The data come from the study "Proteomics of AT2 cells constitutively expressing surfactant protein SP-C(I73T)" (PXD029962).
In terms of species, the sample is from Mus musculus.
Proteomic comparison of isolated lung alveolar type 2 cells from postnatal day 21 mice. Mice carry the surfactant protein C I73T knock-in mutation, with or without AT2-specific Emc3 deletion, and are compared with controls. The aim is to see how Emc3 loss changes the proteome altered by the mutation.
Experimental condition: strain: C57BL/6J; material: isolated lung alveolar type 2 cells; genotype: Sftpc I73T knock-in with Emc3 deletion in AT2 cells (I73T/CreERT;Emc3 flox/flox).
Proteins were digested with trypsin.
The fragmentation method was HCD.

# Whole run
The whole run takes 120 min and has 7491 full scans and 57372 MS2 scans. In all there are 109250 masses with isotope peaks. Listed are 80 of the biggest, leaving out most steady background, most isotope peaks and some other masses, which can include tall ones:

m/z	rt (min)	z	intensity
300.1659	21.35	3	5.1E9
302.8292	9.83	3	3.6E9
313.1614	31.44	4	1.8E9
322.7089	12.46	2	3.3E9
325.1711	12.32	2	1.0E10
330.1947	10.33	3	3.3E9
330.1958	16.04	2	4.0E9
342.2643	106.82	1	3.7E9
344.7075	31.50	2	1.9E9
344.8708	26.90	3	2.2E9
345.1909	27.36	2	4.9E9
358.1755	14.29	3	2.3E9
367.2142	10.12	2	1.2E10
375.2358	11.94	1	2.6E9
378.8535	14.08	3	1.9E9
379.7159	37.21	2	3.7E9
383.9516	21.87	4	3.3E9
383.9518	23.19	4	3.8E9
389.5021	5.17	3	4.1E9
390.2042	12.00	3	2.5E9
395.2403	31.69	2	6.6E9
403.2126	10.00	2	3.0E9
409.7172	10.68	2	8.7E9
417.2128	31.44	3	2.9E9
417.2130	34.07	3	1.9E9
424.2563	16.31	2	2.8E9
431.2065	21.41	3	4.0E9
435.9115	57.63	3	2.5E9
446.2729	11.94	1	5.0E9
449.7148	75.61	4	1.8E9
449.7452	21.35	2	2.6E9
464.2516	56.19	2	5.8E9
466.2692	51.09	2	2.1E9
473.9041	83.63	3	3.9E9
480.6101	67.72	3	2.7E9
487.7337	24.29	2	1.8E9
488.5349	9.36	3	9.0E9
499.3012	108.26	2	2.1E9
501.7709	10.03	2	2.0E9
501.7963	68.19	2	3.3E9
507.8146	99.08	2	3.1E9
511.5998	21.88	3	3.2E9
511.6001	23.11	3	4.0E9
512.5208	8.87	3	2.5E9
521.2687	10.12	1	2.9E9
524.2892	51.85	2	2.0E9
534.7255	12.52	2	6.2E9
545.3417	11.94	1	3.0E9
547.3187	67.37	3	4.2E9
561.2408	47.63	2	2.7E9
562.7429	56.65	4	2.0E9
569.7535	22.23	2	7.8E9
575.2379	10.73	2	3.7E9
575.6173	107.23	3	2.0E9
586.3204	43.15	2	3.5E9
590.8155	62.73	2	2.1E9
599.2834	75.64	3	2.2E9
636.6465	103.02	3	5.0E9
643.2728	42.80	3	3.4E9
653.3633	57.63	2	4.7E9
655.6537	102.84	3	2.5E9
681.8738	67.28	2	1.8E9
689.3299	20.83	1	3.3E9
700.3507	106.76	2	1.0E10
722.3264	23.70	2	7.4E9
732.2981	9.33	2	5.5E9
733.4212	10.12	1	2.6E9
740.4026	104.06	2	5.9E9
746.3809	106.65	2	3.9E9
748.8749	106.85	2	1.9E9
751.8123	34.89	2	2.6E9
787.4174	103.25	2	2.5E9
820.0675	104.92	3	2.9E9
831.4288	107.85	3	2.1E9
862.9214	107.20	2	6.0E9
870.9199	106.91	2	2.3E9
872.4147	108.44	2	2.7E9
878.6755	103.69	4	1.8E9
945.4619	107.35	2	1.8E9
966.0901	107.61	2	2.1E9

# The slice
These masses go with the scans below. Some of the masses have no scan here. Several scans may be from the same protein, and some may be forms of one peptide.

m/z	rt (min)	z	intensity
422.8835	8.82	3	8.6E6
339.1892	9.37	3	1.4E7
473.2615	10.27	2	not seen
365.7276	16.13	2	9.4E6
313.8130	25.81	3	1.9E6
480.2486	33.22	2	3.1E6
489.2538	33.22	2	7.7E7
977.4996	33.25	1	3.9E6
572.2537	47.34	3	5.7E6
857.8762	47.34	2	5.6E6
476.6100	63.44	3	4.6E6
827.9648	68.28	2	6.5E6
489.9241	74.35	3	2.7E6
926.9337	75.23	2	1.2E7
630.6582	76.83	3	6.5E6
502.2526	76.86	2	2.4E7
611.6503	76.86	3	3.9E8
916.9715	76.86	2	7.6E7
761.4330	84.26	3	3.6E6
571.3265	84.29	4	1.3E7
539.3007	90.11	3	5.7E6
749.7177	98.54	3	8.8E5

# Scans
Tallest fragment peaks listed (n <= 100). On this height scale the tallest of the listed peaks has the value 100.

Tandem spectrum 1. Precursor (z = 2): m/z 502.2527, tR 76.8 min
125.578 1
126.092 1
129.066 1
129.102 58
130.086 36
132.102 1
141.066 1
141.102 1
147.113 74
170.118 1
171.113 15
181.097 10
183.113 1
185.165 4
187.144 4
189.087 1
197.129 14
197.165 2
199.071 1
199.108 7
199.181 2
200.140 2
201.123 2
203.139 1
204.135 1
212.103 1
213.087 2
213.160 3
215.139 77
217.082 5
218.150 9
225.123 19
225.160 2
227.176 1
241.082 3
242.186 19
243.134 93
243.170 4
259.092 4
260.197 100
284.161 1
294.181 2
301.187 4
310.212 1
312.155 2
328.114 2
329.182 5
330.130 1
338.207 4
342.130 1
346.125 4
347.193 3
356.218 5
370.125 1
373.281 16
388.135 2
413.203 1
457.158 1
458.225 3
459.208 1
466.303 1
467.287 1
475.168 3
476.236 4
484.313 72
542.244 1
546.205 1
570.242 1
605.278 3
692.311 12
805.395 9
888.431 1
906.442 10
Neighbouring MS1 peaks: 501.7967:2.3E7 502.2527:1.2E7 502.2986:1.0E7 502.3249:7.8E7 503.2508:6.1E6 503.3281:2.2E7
Assigned peaks:
147.11	y1 +K
218.15	y2 +A
347.19	y3 +E
476.24	y4 +E
605.28	y5 +E
692.31	y6 +S
805.40	y7 +L
906.44	y8 +T
199.11	b2 +PT
129.10	y1-18
130.09	y1-17
200.14	y2-18
201.12	y2-17
329.18	y3-18
458.23	y4-18
459.21	y4-17
888.43	y8-18
181.10	b2-18
294.18	b3-18
171.11	a2
328.11	int SEE-18
330.13	int EEA
346.13	int SEE
370.13	int EEE-18
388.14	int EEE
475.17	int SEEE
Candidate sequences:
#1 PTLSEEEAK: secure, 99%
Protein: Peroxiredoxin-6 (Prdx6, O08709)

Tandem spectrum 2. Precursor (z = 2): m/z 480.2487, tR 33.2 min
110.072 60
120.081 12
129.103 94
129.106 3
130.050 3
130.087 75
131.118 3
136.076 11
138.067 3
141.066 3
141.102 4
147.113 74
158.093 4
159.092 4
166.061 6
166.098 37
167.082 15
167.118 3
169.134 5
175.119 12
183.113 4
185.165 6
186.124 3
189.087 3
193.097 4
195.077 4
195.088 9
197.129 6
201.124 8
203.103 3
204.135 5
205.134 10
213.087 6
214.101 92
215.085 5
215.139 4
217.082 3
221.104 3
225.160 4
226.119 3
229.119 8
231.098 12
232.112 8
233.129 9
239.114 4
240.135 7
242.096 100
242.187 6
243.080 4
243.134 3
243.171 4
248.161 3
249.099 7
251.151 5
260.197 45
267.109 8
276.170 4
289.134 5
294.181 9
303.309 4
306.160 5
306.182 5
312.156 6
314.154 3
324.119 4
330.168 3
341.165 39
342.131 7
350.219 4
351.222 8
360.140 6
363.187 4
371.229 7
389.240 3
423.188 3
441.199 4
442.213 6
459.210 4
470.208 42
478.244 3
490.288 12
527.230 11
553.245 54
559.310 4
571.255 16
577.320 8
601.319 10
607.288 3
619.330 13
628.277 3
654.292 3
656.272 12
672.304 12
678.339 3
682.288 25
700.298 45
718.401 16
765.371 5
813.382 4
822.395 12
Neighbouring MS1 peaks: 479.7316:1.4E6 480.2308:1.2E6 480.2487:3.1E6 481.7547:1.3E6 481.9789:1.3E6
Assigned peaks: no assignments
Candidate sequences: unknown

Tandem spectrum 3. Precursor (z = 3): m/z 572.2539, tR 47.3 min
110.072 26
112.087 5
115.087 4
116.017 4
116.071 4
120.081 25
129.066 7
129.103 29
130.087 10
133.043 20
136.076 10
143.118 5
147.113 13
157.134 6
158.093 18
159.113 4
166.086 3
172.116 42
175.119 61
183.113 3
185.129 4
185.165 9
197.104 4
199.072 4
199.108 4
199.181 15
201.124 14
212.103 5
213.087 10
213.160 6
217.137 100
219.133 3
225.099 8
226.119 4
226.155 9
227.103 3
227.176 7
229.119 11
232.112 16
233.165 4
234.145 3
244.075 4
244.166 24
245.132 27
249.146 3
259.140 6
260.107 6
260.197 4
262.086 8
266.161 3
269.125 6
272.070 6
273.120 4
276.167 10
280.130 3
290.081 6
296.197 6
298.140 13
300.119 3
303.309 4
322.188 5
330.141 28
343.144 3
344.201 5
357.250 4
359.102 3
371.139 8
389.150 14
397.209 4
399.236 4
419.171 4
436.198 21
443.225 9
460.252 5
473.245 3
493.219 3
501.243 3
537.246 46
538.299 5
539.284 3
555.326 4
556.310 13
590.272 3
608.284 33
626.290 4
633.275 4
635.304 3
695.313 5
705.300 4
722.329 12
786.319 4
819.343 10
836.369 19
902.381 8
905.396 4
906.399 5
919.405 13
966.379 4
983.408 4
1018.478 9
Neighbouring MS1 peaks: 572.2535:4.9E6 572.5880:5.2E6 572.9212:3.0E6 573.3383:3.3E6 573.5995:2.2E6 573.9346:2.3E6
Assigned peaks:
175.12	y1 +R
276.17	y2 +T
436.20	y3 +C[Carbamidomethyl]
537.25	y4 +T
269.13	y4^2+
608.28	y5 +A
722.33	y6 +N
836.37	y7 +N
983.41	y8 +M[Oxidation]
245.13	b2 +MI
344.20	b3 +V
473.25	b4 +E
633.28	b5 +C[Carbamidomethyl]
158.09	y1-17
259.14	y2-17
419.17	y3-17
590.27	y5-18
705.30	y6-17
819.34	y7-17
919.41	y8-64
966.38	y8-17
1018.48	y9-64
217.14	a2
371.14	int VEC[Carbamidomethyl]-18
389.15	int VEC[Carbamidomethyl]
112.09	imm(R-17)
133.04	imm(C(cam))
Candidate sequences:
#1 MIVEC[Carbamidomethyl]VM[Oxidation]NNATC[Carbamidomethyl]TR: secure, 99%
Protein: Fatty acid-binding protein 5 (Fabp5, Q05816)

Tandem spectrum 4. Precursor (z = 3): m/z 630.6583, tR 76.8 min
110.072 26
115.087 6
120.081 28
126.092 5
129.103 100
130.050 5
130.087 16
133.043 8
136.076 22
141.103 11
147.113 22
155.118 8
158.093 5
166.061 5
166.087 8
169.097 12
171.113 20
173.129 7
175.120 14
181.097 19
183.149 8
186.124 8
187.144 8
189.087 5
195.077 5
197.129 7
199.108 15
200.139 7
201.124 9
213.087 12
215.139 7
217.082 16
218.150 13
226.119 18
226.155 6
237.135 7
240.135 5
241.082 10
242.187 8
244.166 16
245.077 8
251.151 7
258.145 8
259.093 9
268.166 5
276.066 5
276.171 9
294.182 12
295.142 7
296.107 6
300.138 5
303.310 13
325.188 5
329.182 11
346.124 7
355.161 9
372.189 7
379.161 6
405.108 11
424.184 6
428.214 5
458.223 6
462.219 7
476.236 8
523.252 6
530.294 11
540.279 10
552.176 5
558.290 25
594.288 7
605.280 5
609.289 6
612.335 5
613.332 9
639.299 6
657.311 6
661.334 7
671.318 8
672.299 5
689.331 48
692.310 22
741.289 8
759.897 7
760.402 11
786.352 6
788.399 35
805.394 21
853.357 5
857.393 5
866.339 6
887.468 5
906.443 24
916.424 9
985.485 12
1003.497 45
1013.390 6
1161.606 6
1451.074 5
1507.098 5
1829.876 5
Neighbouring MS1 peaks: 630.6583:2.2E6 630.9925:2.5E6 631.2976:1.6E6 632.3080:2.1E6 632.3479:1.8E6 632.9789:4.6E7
Relative to scan 1, this peptide measures about 886.46 Da heavier. The two peak together, so the shorter may have broken off the longer in the ion source. The peaks in common include scan 1's y1, y2, y4, y5, y6, y7 and y8.
Assigned peaks:
147.11	y1 +K
218.15	y2 +A
476.24	y4 +EE
605.28	y5 +E
692.31	y6 +S
805.39	y7 +L
906.44	y8 +T
1003.50	y9 +P
759.90	y14^2+
186.12	b1 +[Carbamidomethyl]-K
372.19	b3 +GE
558.29	b5 +SV
689.33	b6 +M
788.40	b7 +V
887.47	b8 +V
129.10	y1-18
130.09	y1-17
200.14	y2-18
201.12	y2-17
329.18	y3-18
458.22	y4-18
985.49	y9-18
226.12	b2-17
355.16	b3-17
540.28	b5-18
671.32	b6-18
672.30	b6-17
530.29	a5
661.33	a6
760.40	a7
346.12	int SEE
657.31	int PTLSEE
Candidate sequences:
#1 [Carbamidomethyl]-KGESVMVVPTLSEEEAK: favoured, 70%
#2 K[Carbamidomethyl]GESVMVVPTLSEEEAK: outside chance, 15%
Protein: Peroxiredoxin-6 (Prdx6, O08709)

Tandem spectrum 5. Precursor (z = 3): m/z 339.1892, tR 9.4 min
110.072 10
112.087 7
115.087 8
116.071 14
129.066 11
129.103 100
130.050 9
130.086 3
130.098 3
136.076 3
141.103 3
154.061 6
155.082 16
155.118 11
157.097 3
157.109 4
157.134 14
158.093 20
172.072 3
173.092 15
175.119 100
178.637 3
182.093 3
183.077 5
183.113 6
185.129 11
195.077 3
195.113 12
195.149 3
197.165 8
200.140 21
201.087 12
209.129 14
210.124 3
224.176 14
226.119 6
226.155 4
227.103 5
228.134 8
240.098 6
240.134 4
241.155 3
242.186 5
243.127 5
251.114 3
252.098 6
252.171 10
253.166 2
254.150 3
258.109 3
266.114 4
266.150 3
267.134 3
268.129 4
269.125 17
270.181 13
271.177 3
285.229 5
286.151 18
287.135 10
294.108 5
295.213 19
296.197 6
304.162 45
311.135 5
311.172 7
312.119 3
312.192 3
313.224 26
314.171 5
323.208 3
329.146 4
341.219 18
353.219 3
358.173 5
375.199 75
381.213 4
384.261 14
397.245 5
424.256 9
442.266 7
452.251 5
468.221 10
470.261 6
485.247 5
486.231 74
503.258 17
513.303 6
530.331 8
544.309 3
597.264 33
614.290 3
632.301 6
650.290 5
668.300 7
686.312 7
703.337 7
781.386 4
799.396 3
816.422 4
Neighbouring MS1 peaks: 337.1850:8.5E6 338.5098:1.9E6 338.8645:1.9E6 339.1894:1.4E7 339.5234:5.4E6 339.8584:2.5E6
Assigned peaks:
175.12	y1 +R
304.16	y2 +E
375.20	y3 +A
503.26	y4 +Q
632.30	y5 +E
703.34	y6 +A
816.42	y7 +L
200.14	b2 +AK
313.22	b3 +L
384.26	b4 +A
513.30	b5 +E
157.11	y1-18
158.09	y1-17
286.15	y2-18
287.14	y2-17
358.17	y3-17
485.25	y4-18
486.23	y4-17
243.13	y4-18^2+
614.29	y5-18
686.31	y6-17
799.40	y7-17
183.11	b2-17
295.21	b3-18
296.20	b3-17
285.23	a3
157.13	int LA-28
173.09	int AE-28
183.08	int AE-18
185.13	int LA
201.09	int AE
240.10	int EQ-18
242.19	int KL
258.11	int EQ
311.14	int AEQ-18
314.17	int LAE
329.15	int AEQ
442.27	int KLAE
112.09	imm(R-17)
Candidate sequences:
#1 AKLAEQAER: secure, 99%
Protein: 14-3-3 protein epsilon (Ywhae, P62259) (or a close relative)

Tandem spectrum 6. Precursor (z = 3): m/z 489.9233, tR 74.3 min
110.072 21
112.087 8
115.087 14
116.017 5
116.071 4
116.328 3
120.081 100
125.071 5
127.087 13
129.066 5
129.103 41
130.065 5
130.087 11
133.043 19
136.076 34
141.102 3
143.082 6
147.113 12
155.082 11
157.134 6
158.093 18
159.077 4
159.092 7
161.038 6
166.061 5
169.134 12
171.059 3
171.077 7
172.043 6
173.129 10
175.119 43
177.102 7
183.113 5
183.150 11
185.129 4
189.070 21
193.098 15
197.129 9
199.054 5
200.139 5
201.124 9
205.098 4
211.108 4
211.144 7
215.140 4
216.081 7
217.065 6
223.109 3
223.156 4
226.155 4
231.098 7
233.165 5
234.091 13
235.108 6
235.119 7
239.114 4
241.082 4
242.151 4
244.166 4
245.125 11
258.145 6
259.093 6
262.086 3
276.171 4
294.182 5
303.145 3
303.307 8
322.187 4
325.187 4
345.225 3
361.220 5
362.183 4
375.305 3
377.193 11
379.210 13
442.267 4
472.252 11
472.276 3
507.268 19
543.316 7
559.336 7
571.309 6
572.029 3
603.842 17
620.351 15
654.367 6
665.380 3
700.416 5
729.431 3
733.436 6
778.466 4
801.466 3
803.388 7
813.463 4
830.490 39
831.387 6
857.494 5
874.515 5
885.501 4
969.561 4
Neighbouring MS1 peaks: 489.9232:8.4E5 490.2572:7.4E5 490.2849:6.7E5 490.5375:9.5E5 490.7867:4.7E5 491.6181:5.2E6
Assigned peaks:
175.12	y1 +R
322.19	y2 +F
379.21	y3 +G
507.27	y4 +Q
620.35	y5 +L
733.44	y6 +I
830.49	y7 +P
603.84	y10^2+ +GYR
654.37	y11^2+ +T
262.09	b2 +C[Carbamidomethyl]T
158.09	y1-17
362.18	y3-17
813.46	y7-17
969.56	y8-17
831.39	b7-17
133.04	a1
234.09	a2
159.08	int TG
177.10	int GF-28
183.15	int PI-28
205.10	int GF
211.14	int PI
242.15	int LQ
377.19	int GYR
112.09	imm(R-17)
120.08	imm(F)
136.08	imm(Y)
Candidate sequences:
#1 C[Carbamidomethyl]TGYRPILQGFR: secure, 99%
Protein: Xanthine dehydrogenase/oxidase (Xdh, Q00519)

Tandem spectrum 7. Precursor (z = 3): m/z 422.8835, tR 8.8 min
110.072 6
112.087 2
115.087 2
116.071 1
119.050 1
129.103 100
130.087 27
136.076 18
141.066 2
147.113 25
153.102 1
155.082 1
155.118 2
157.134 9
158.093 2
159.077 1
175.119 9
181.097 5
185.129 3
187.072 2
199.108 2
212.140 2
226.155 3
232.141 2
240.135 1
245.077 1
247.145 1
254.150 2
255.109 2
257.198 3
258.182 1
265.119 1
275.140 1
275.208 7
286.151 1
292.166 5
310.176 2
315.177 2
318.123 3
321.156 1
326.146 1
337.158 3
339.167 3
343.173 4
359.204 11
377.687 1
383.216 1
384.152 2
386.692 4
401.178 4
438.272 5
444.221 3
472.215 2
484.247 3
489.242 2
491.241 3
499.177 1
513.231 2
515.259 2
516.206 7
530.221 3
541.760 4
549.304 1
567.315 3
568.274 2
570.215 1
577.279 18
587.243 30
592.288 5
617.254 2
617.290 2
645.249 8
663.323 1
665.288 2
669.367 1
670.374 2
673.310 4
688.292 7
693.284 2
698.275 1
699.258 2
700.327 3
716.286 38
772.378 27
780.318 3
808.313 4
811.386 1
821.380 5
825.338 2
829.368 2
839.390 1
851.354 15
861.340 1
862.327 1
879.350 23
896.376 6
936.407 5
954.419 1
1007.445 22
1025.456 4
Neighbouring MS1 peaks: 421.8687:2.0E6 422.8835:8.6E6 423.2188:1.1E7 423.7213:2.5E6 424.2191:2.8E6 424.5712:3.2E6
Assigned peaks:
147.11	y1 +K
275.21	y2 +K
438.27	y3 +Y
567.32	y4 +E
811.39	y6 +ED
484.25	y7^2+ +R
541.76	y8^2+ +D
577.28	y9^2+ +A
185.13	b2 +IA
700.33	b6
829.37	b7 +E
129.10	y1-18
130.09	y1-17
257.20	y2-18
258.18	y2-17
549.30	y4-18
568.27	b5-17
157.13	a2
343.17	int ADR
401.18	int DRE
472.22	int ADRE
516.21	int DRED
530.22	int REDE
112.09	imm(R-17)
136.08	imm(Y)
Candidate sequences:
#1 IADREDEYKK: secure, 99%
Protein: Splicing factor 3B subunit 1 (Sf3b1, Q99NB9)

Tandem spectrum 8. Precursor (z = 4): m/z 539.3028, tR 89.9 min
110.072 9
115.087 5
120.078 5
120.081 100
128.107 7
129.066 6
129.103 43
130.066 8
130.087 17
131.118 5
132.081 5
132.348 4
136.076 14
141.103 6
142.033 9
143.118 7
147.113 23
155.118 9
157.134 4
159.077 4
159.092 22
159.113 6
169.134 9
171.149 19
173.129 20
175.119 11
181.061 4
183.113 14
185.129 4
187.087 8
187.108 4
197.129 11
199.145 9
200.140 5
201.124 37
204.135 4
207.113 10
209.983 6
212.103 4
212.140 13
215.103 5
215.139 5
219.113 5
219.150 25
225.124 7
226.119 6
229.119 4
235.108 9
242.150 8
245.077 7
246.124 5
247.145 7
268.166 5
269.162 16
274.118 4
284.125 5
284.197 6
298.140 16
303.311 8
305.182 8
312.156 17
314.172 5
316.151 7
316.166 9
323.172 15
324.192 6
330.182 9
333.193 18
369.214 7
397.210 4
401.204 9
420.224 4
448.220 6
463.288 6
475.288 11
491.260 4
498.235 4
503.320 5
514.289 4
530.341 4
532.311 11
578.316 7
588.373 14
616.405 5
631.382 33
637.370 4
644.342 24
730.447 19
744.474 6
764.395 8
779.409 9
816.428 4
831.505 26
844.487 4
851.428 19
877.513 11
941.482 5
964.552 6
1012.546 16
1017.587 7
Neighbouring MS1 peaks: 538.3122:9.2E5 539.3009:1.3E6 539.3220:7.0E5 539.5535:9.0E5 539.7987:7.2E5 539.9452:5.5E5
Assigned peaks:
147.11	y1 +K
333.19	y2 +W
448.22	y3 +D
644.34	y5 +PV
816.43	y7 +AT
1012.55	y9 +PV
199.15	b2 +VV
314.17	b3 +D
401.20	b4 +S
514.29	b5 +L
129.10	y1-18
130.09	y1-17
316.17	y2-17
171.15	a2
159.09	imm(W)
Candidate sequences:
#1 VVDSLQLTGTKPVATPVDWK: secure, 99%
Protein: Peroxiredoxin-6 (Prdx6, O08709)
Probable co-eluting peptide: EVIQEWSLTNIKR (3+, m/z 539.30): y1 175.12, b2 229.12, y4 530.34, y6 744.47, y7 831.51, y8 1017.59

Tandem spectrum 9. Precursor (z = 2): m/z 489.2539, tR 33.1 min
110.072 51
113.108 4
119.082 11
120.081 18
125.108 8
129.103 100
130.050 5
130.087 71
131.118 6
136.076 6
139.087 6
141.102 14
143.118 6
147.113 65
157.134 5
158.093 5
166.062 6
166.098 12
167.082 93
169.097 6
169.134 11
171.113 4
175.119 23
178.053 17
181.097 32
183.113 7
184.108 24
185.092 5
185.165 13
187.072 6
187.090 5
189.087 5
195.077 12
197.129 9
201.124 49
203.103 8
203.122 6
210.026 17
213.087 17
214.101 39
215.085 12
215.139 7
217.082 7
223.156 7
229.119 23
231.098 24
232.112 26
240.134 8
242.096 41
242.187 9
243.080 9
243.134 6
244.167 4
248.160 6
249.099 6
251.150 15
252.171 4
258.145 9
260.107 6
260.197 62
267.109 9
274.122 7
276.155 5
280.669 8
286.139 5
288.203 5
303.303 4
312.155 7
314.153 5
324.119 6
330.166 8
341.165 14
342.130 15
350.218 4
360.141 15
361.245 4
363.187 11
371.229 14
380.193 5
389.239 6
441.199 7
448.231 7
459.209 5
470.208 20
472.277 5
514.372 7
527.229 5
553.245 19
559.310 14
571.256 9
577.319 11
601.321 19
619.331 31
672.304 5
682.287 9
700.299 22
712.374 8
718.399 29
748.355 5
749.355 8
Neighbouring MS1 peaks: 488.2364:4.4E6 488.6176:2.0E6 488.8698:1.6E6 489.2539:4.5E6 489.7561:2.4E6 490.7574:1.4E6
Assigned peaks:
147.11	y1 +K
260.20	y2 +L
389.24	y3 +E
619.33	y5 +ET
718.40	y6 +V
260.11	b2 +QM
129.10	y1-18
130.09	y1-17
242.19	y2-18
371.23	y3-18
472.28	y4-18
601.32	y5-18
242.10	b2-18
243.08	b2-17
341.17	b3-18
470.21	b4-18
571.26	b5-18
700.30	b6-18
232.11	a2
312.16	int VET-18
330.17	int VET
342.13	int ETE-18
360.14	int ETE
459.21	int VETE
Candidate sequences:
#1 QMVETELK: secure, 99%
Protein: 14-3-3 protein epsilon (Ywhae, P62259)

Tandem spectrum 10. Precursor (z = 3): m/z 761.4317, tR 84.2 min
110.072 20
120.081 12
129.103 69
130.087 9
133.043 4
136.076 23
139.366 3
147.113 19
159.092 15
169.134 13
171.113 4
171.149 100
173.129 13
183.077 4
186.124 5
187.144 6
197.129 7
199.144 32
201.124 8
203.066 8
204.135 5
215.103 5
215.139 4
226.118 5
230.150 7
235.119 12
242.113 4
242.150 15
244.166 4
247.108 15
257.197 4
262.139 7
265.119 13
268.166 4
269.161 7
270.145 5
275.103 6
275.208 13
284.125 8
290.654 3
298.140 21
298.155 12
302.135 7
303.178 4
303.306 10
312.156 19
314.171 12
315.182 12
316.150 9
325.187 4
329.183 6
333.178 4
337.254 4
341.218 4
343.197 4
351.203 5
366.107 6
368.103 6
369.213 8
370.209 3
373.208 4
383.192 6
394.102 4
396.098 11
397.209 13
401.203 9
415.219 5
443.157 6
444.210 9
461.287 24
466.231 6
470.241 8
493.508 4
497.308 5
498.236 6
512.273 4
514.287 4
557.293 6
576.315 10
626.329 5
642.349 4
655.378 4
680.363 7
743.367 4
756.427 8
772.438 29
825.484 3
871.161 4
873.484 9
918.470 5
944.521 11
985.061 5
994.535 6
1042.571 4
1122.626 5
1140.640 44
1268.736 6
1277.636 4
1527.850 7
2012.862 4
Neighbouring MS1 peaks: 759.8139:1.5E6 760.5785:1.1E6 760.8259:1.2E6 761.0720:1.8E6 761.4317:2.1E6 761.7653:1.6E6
Against scan 8, the neutral mass is about 128.09 Da heavier. Shared peaks include that scan's b2, b3, b4, b5 and y1. Moved by the same mass: that scan's y2 to 461.29 (y3 here), y3 to 576.32 (y4 here), y5 to 772.44 (y6 here), y7 to 944.52 (y8 here), y9 to 1140.64 (y10 here).
Assigned peaks:
147.11	y1 +K
275.21	y2 +K
461.29	y3 +W
576.32	y4 +D
772.44	y6 +PV
873.48	y7 +T
944.52	y8 +A
1140.64	y10 +PV
1268.74	y11 +K
1527.85	y14 +TGT
985.06	y18^2+
1042.57	y19^2+ +D
199.14	b2 +VV
314.17	b3 +D
401.20	b4 +S
514.29	b5 +L
642.35	b6 +Q
129.10	y1-18
130.09	y1-17
257.20	y2-18
1122.63	y10-18
383.19	b4-18
171.15	a2
373.21	a4
268.17	int PVA
270.15	int ATP
284.13	int VDS-18
298.14	int DSL-18
302.14	int VDS
312.16	int PVD
316.15	int DSL
325.19	int QLT-18
329.18	int SLQ
343.20	int QLT
369.21	int PVAT
415.22	int VDSL
444.21	int DSLQ
498.24	int PVDW
626.33	int PVDWK
159.09	imm(W)
Candidate sequences:
#1 VVDSLQLTGTKPVATPVDWKK: secure, 99%
Protein: Peroxiredoxin-6 (Prdx6, O08709)

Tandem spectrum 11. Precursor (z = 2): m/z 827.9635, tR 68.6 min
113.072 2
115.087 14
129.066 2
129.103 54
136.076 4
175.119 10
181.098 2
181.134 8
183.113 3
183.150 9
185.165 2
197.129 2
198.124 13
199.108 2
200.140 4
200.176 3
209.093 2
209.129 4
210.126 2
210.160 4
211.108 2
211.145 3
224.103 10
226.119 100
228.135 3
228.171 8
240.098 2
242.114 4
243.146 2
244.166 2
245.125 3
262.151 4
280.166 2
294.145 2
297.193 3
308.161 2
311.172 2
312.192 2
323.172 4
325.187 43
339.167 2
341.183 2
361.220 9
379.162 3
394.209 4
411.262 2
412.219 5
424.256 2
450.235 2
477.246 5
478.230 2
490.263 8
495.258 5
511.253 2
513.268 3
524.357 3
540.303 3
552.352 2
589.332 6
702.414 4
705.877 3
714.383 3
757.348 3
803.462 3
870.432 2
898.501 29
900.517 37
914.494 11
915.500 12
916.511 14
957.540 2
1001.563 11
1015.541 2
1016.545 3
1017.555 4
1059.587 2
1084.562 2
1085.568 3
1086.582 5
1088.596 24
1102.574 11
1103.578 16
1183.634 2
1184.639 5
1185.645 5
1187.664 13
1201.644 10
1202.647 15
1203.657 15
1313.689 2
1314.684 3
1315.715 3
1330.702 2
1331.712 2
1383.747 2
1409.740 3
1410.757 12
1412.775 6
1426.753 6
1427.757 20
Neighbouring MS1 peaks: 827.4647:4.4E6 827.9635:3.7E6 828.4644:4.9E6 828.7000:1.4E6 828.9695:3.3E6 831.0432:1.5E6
Assigned peaks: no assignments
Candidate sequences: unidentified

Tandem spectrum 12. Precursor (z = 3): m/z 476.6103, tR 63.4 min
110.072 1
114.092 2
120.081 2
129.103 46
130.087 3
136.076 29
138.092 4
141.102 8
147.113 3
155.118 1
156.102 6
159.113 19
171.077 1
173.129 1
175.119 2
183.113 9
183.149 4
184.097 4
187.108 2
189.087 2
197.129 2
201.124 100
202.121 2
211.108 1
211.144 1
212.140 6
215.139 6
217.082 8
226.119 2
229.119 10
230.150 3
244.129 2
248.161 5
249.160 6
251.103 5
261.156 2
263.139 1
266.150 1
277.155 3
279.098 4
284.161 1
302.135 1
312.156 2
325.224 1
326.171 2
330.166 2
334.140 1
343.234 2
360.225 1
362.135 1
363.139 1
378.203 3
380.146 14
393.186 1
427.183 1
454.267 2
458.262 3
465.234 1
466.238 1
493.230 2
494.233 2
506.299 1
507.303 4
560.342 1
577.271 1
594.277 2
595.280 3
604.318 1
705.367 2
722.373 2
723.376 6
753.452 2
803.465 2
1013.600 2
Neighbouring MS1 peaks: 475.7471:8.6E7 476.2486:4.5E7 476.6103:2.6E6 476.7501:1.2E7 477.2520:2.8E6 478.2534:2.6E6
Assigned peaks:
147.11	y1 +K
261.16	y2 +N
360.23	y3 +V
230.15	y4^2+ +V
560.34	y5 +T
803.47	y7 +DK
1013.60	y9 +PL
507.30	y9^2+
187.11	b2 +SV
302.14	b3 +D
129.10	y1-18
130.09	y1-17
244.13	y2-17
722.37	b7-18
159.11	a2
Candidate sequences:
#1 SVDIPLDKTVVNK: probable, 90%
Protein: Large ribosomal subunit protein eL27 (Rpl27, P61358)

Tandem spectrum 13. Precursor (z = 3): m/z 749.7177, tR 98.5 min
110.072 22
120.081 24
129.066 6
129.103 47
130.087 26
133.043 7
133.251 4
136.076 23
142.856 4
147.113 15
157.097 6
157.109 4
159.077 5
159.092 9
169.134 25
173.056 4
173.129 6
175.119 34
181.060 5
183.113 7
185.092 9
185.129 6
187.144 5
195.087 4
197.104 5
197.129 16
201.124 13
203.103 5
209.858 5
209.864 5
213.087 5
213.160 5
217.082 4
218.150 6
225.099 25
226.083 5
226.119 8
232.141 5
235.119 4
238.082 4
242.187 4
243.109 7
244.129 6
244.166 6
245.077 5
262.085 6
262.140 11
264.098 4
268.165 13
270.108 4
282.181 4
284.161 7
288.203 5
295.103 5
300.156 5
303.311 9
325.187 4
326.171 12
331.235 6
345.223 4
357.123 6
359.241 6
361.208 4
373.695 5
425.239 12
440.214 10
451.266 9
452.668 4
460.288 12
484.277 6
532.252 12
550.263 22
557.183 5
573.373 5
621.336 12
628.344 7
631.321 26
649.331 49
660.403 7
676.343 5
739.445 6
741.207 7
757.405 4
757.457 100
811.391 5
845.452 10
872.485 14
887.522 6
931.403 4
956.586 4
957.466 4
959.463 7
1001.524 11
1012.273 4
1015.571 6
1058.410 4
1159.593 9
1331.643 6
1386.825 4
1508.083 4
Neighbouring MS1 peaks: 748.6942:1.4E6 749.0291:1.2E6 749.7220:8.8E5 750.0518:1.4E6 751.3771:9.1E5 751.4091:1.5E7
Assigned peaks:
175.12	y1 +R
288.20	y2 +L
359.24	y3 +A
460.29	y4 +T
573.37	y5 +L
660.40	y6 +S
757.46	y7 +P
872.49	y8 +D
1001.52	y9 +E
1159.59	y11 +GT
1331.64	y13 +GD
225.10	b2 +HS
550.26	b5 +PLD
649.33	b6 +V
373.70	b7^2+ +P
845.45	b8 +V
157.11	y1-18
739.45	y7-18
532.25	b5-18
631.32	b6-18
197.10	a2
621.34	a6
268.17	int PVA
325.19	int PVAG
326.17	int PLD
425.24	int PLDV
440.21	int PVAGD
110.07	imm(H)
Candidate sequences:
#1 HSPLDVPVAGDGTEDPSLTALR: secure, 99%
Protein: Palmdelphin (Palmd, Q9JHU2)

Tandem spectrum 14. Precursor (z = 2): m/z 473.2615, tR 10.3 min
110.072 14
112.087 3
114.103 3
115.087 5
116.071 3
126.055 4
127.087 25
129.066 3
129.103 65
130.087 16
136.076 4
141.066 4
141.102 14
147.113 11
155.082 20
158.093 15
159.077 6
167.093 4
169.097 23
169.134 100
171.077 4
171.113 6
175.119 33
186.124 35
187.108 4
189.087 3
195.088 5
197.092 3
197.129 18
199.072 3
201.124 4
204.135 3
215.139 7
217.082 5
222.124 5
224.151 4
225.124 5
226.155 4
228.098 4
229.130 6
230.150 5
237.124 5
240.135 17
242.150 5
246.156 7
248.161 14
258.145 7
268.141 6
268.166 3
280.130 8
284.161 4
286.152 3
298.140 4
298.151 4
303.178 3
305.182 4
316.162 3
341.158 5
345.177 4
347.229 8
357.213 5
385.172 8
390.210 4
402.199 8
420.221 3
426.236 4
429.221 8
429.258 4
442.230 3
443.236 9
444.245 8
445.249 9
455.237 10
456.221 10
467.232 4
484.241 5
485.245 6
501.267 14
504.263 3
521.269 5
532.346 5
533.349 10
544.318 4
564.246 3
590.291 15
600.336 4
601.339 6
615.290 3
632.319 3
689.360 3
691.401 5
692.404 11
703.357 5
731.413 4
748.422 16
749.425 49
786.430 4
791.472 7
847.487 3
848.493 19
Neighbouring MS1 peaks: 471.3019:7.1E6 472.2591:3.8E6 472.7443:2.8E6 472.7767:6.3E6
Assigned peaks:
116.07	y1 +P
215.14	y2 +V
445.25	y4 +MV
544.32	y5 +V
186.12	b2 +KG
402.20	b4 +ES
501.27	b5 +V
197.13	y2-18
169.10	b2-17
298.14	b3-17
385.17	b4-17
484.24	b5-17
Candidate sequences:
#1 KGESVMVVP: favoured, 80%
Protein: Peroxiredoxin-6 (Prdx6, O08709), if the peptide is right

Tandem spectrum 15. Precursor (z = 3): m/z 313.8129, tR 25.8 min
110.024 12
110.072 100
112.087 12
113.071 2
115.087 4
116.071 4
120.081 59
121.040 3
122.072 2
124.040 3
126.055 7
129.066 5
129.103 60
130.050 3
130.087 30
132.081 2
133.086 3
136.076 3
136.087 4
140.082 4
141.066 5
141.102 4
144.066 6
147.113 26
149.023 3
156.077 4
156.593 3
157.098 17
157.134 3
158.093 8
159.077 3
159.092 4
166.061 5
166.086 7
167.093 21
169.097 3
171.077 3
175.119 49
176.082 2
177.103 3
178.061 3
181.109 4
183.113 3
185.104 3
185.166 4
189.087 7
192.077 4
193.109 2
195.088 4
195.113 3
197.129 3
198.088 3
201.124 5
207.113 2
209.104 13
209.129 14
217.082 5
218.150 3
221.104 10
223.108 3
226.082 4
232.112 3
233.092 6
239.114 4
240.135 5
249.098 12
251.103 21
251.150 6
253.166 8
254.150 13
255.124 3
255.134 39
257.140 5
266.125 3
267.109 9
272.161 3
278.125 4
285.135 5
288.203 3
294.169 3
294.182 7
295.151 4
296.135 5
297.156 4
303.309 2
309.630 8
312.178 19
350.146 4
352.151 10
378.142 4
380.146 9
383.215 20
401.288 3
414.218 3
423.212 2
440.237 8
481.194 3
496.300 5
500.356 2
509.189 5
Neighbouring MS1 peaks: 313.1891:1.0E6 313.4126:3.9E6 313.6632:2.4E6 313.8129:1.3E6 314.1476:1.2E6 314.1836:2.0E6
Assigned peaks: no assignments
Candidate sequences: unknown

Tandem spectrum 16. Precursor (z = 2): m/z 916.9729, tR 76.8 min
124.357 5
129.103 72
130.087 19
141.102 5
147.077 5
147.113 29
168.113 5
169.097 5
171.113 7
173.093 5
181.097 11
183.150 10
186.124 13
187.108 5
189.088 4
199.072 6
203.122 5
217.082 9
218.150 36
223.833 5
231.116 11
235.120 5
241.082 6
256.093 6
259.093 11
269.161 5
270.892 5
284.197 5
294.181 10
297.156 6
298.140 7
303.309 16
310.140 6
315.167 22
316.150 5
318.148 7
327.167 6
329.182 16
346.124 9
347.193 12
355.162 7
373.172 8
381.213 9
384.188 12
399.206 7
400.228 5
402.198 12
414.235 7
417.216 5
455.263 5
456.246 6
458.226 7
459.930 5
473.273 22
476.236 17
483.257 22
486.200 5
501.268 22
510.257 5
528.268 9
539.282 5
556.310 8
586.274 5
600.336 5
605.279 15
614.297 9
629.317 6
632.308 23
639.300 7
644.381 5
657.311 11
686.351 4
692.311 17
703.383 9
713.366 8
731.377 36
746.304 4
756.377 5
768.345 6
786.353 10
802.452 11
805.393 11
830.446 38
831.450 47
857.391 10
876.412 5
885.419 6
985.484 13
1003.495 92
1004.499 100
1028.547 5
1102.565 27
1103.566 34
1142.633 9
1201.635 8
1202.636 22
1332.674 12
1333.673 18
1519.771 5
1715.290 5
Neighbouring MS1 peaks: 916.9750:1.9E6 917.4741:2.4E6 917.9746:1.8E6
Against scan 1, the neutral mass is about 829.44 Da heavier. The two peak together, so the shorter may have broken off the longer in the ion source. Recurring here: that scan's y1, y2, y3, y4, y5, y6 and y7. Shifted by that mass: that scan's b2 to 1028.55 (b10 here).
Assigned peaks:
147.11	y1 +K
218.15	y2 +A
347.19	y3 +E
476.24	y4 +E
605.28	y5 +E
692.31	y6 +S
805.39	y7 +L
1003.50	y9 +PT
1102.57	y10 +V
1201.64	y11 +V
1332.67	y12 +M
186.12	b2 +KG
315.17	b3 +E
402.20	b4 +S
501.27	b5 +V
632.31	b6 +M
731.38	b7 +V
830.45	b8 +V
1028.55	b10 +PT
129.10	y1-18
130.09	y1-17
329.18	y3-18
458.23	y4-18
985.48	y9-18
168.11	b2-18
169.10	b2-17
297.16	b3-18
298.14	b3-17
384.19	b4-18
483.26	b5-18
614.30	b6-18
713.37	b7-18
473.27	a5
703.38	a7
802.45	a8
187.11	int SV
189.09	int ES-28
199.07	int ES-18
203.12	int VM-28
217.08	int ES
231.12	int VM
241.08	int EE-18
259.09	int EE
316.15	int ESV
318.15	int SVM
346.12	int SEE
373.17	int GESV
417.22	int SVMV
528.27	int PTLSE
657.31	int PTLSEE
1004.50	y9 iso1
1103.57	y10 iso1
1333.67	y12 iso1
Candidate sequences:
#1 KGESVMVVPTLSEEEAK: secure, 99%
Protein: Peroxiredoxin-6 (Prdx6, O08709)

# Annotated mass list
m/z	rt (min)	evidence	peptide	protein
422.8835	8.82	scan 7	IADREDEYKK	Sf3b1
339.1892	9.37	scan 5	AKLAEQAER	Ywhae (or a close relative)
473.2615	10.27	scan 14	KGESVMVVP (uncertain)	Prdx6, if the peptide is right
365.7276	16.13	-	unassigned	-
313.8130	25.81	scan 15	unassigned	-
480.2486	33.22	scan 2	unassigned	-
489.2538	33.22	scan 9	QMVETELK	Ywhae
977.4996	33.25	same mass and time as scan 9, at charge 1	QMVETELK	Ywhae
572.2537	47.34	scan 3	MIVEC[Carbamidomethyl]VM[Oxidation]NNATC[Carbamidomethyl]TR	Fabp5
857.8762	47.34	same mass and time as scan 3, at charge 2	MIVEC[Carbamidomethyl]VM[Oxidation]NNATC[Carbamidomethyl]TR	Fabp5
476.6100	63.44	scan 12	SVDIPLDKTVVNK	Rpl27
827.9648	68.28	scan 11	unassigned	-
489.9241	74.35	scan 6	C[Carbamidomethyl]TGYRPILQGFR	Xdh
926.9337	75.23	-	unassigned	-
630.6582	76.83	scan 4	[Carbamidomethyl]-KGESVMVVPTLSEEEAK (site uncertain)	Prdx6
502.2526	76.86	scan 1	PTLSEEEAK	Prdx6
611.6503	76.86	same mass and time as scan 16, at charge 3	KGESVMVVPTLSEEEAK	Prdx6
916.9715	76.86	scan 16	KGESVMVVPTLSEEEAK	Prdx6
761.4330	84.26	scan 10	VVDSLQLTGTKPVATPVDWKK	Prdx6
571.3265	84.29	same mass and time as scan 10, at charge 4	VVDSLQLTGTKPVATPVDWKK	Prdx6
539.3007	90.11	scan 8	VVDSLQLTGTKPVATPVDWK	Prdx6
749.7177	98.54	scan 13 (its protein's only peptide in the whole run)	HSPLDVPVAGDGTEDPSLTALR	Palmd (rests on one peptide)

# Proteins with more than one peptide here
- Scans 1, 4, 8, 10 and 16: 4 peptides of Peroxiredoxin-6 (Prdx6, O08709). These scans cover residues 163-199 of its 224 residues. Scan 14 may belong here too.
- Scans 5 and 9: 2 peptides of 14-3-3 protein epsilon (Ywhae, P62259). These scans cover residues 11-19 and 87-94 of its 255 residues. 1 of the peptides could also come from a close relative.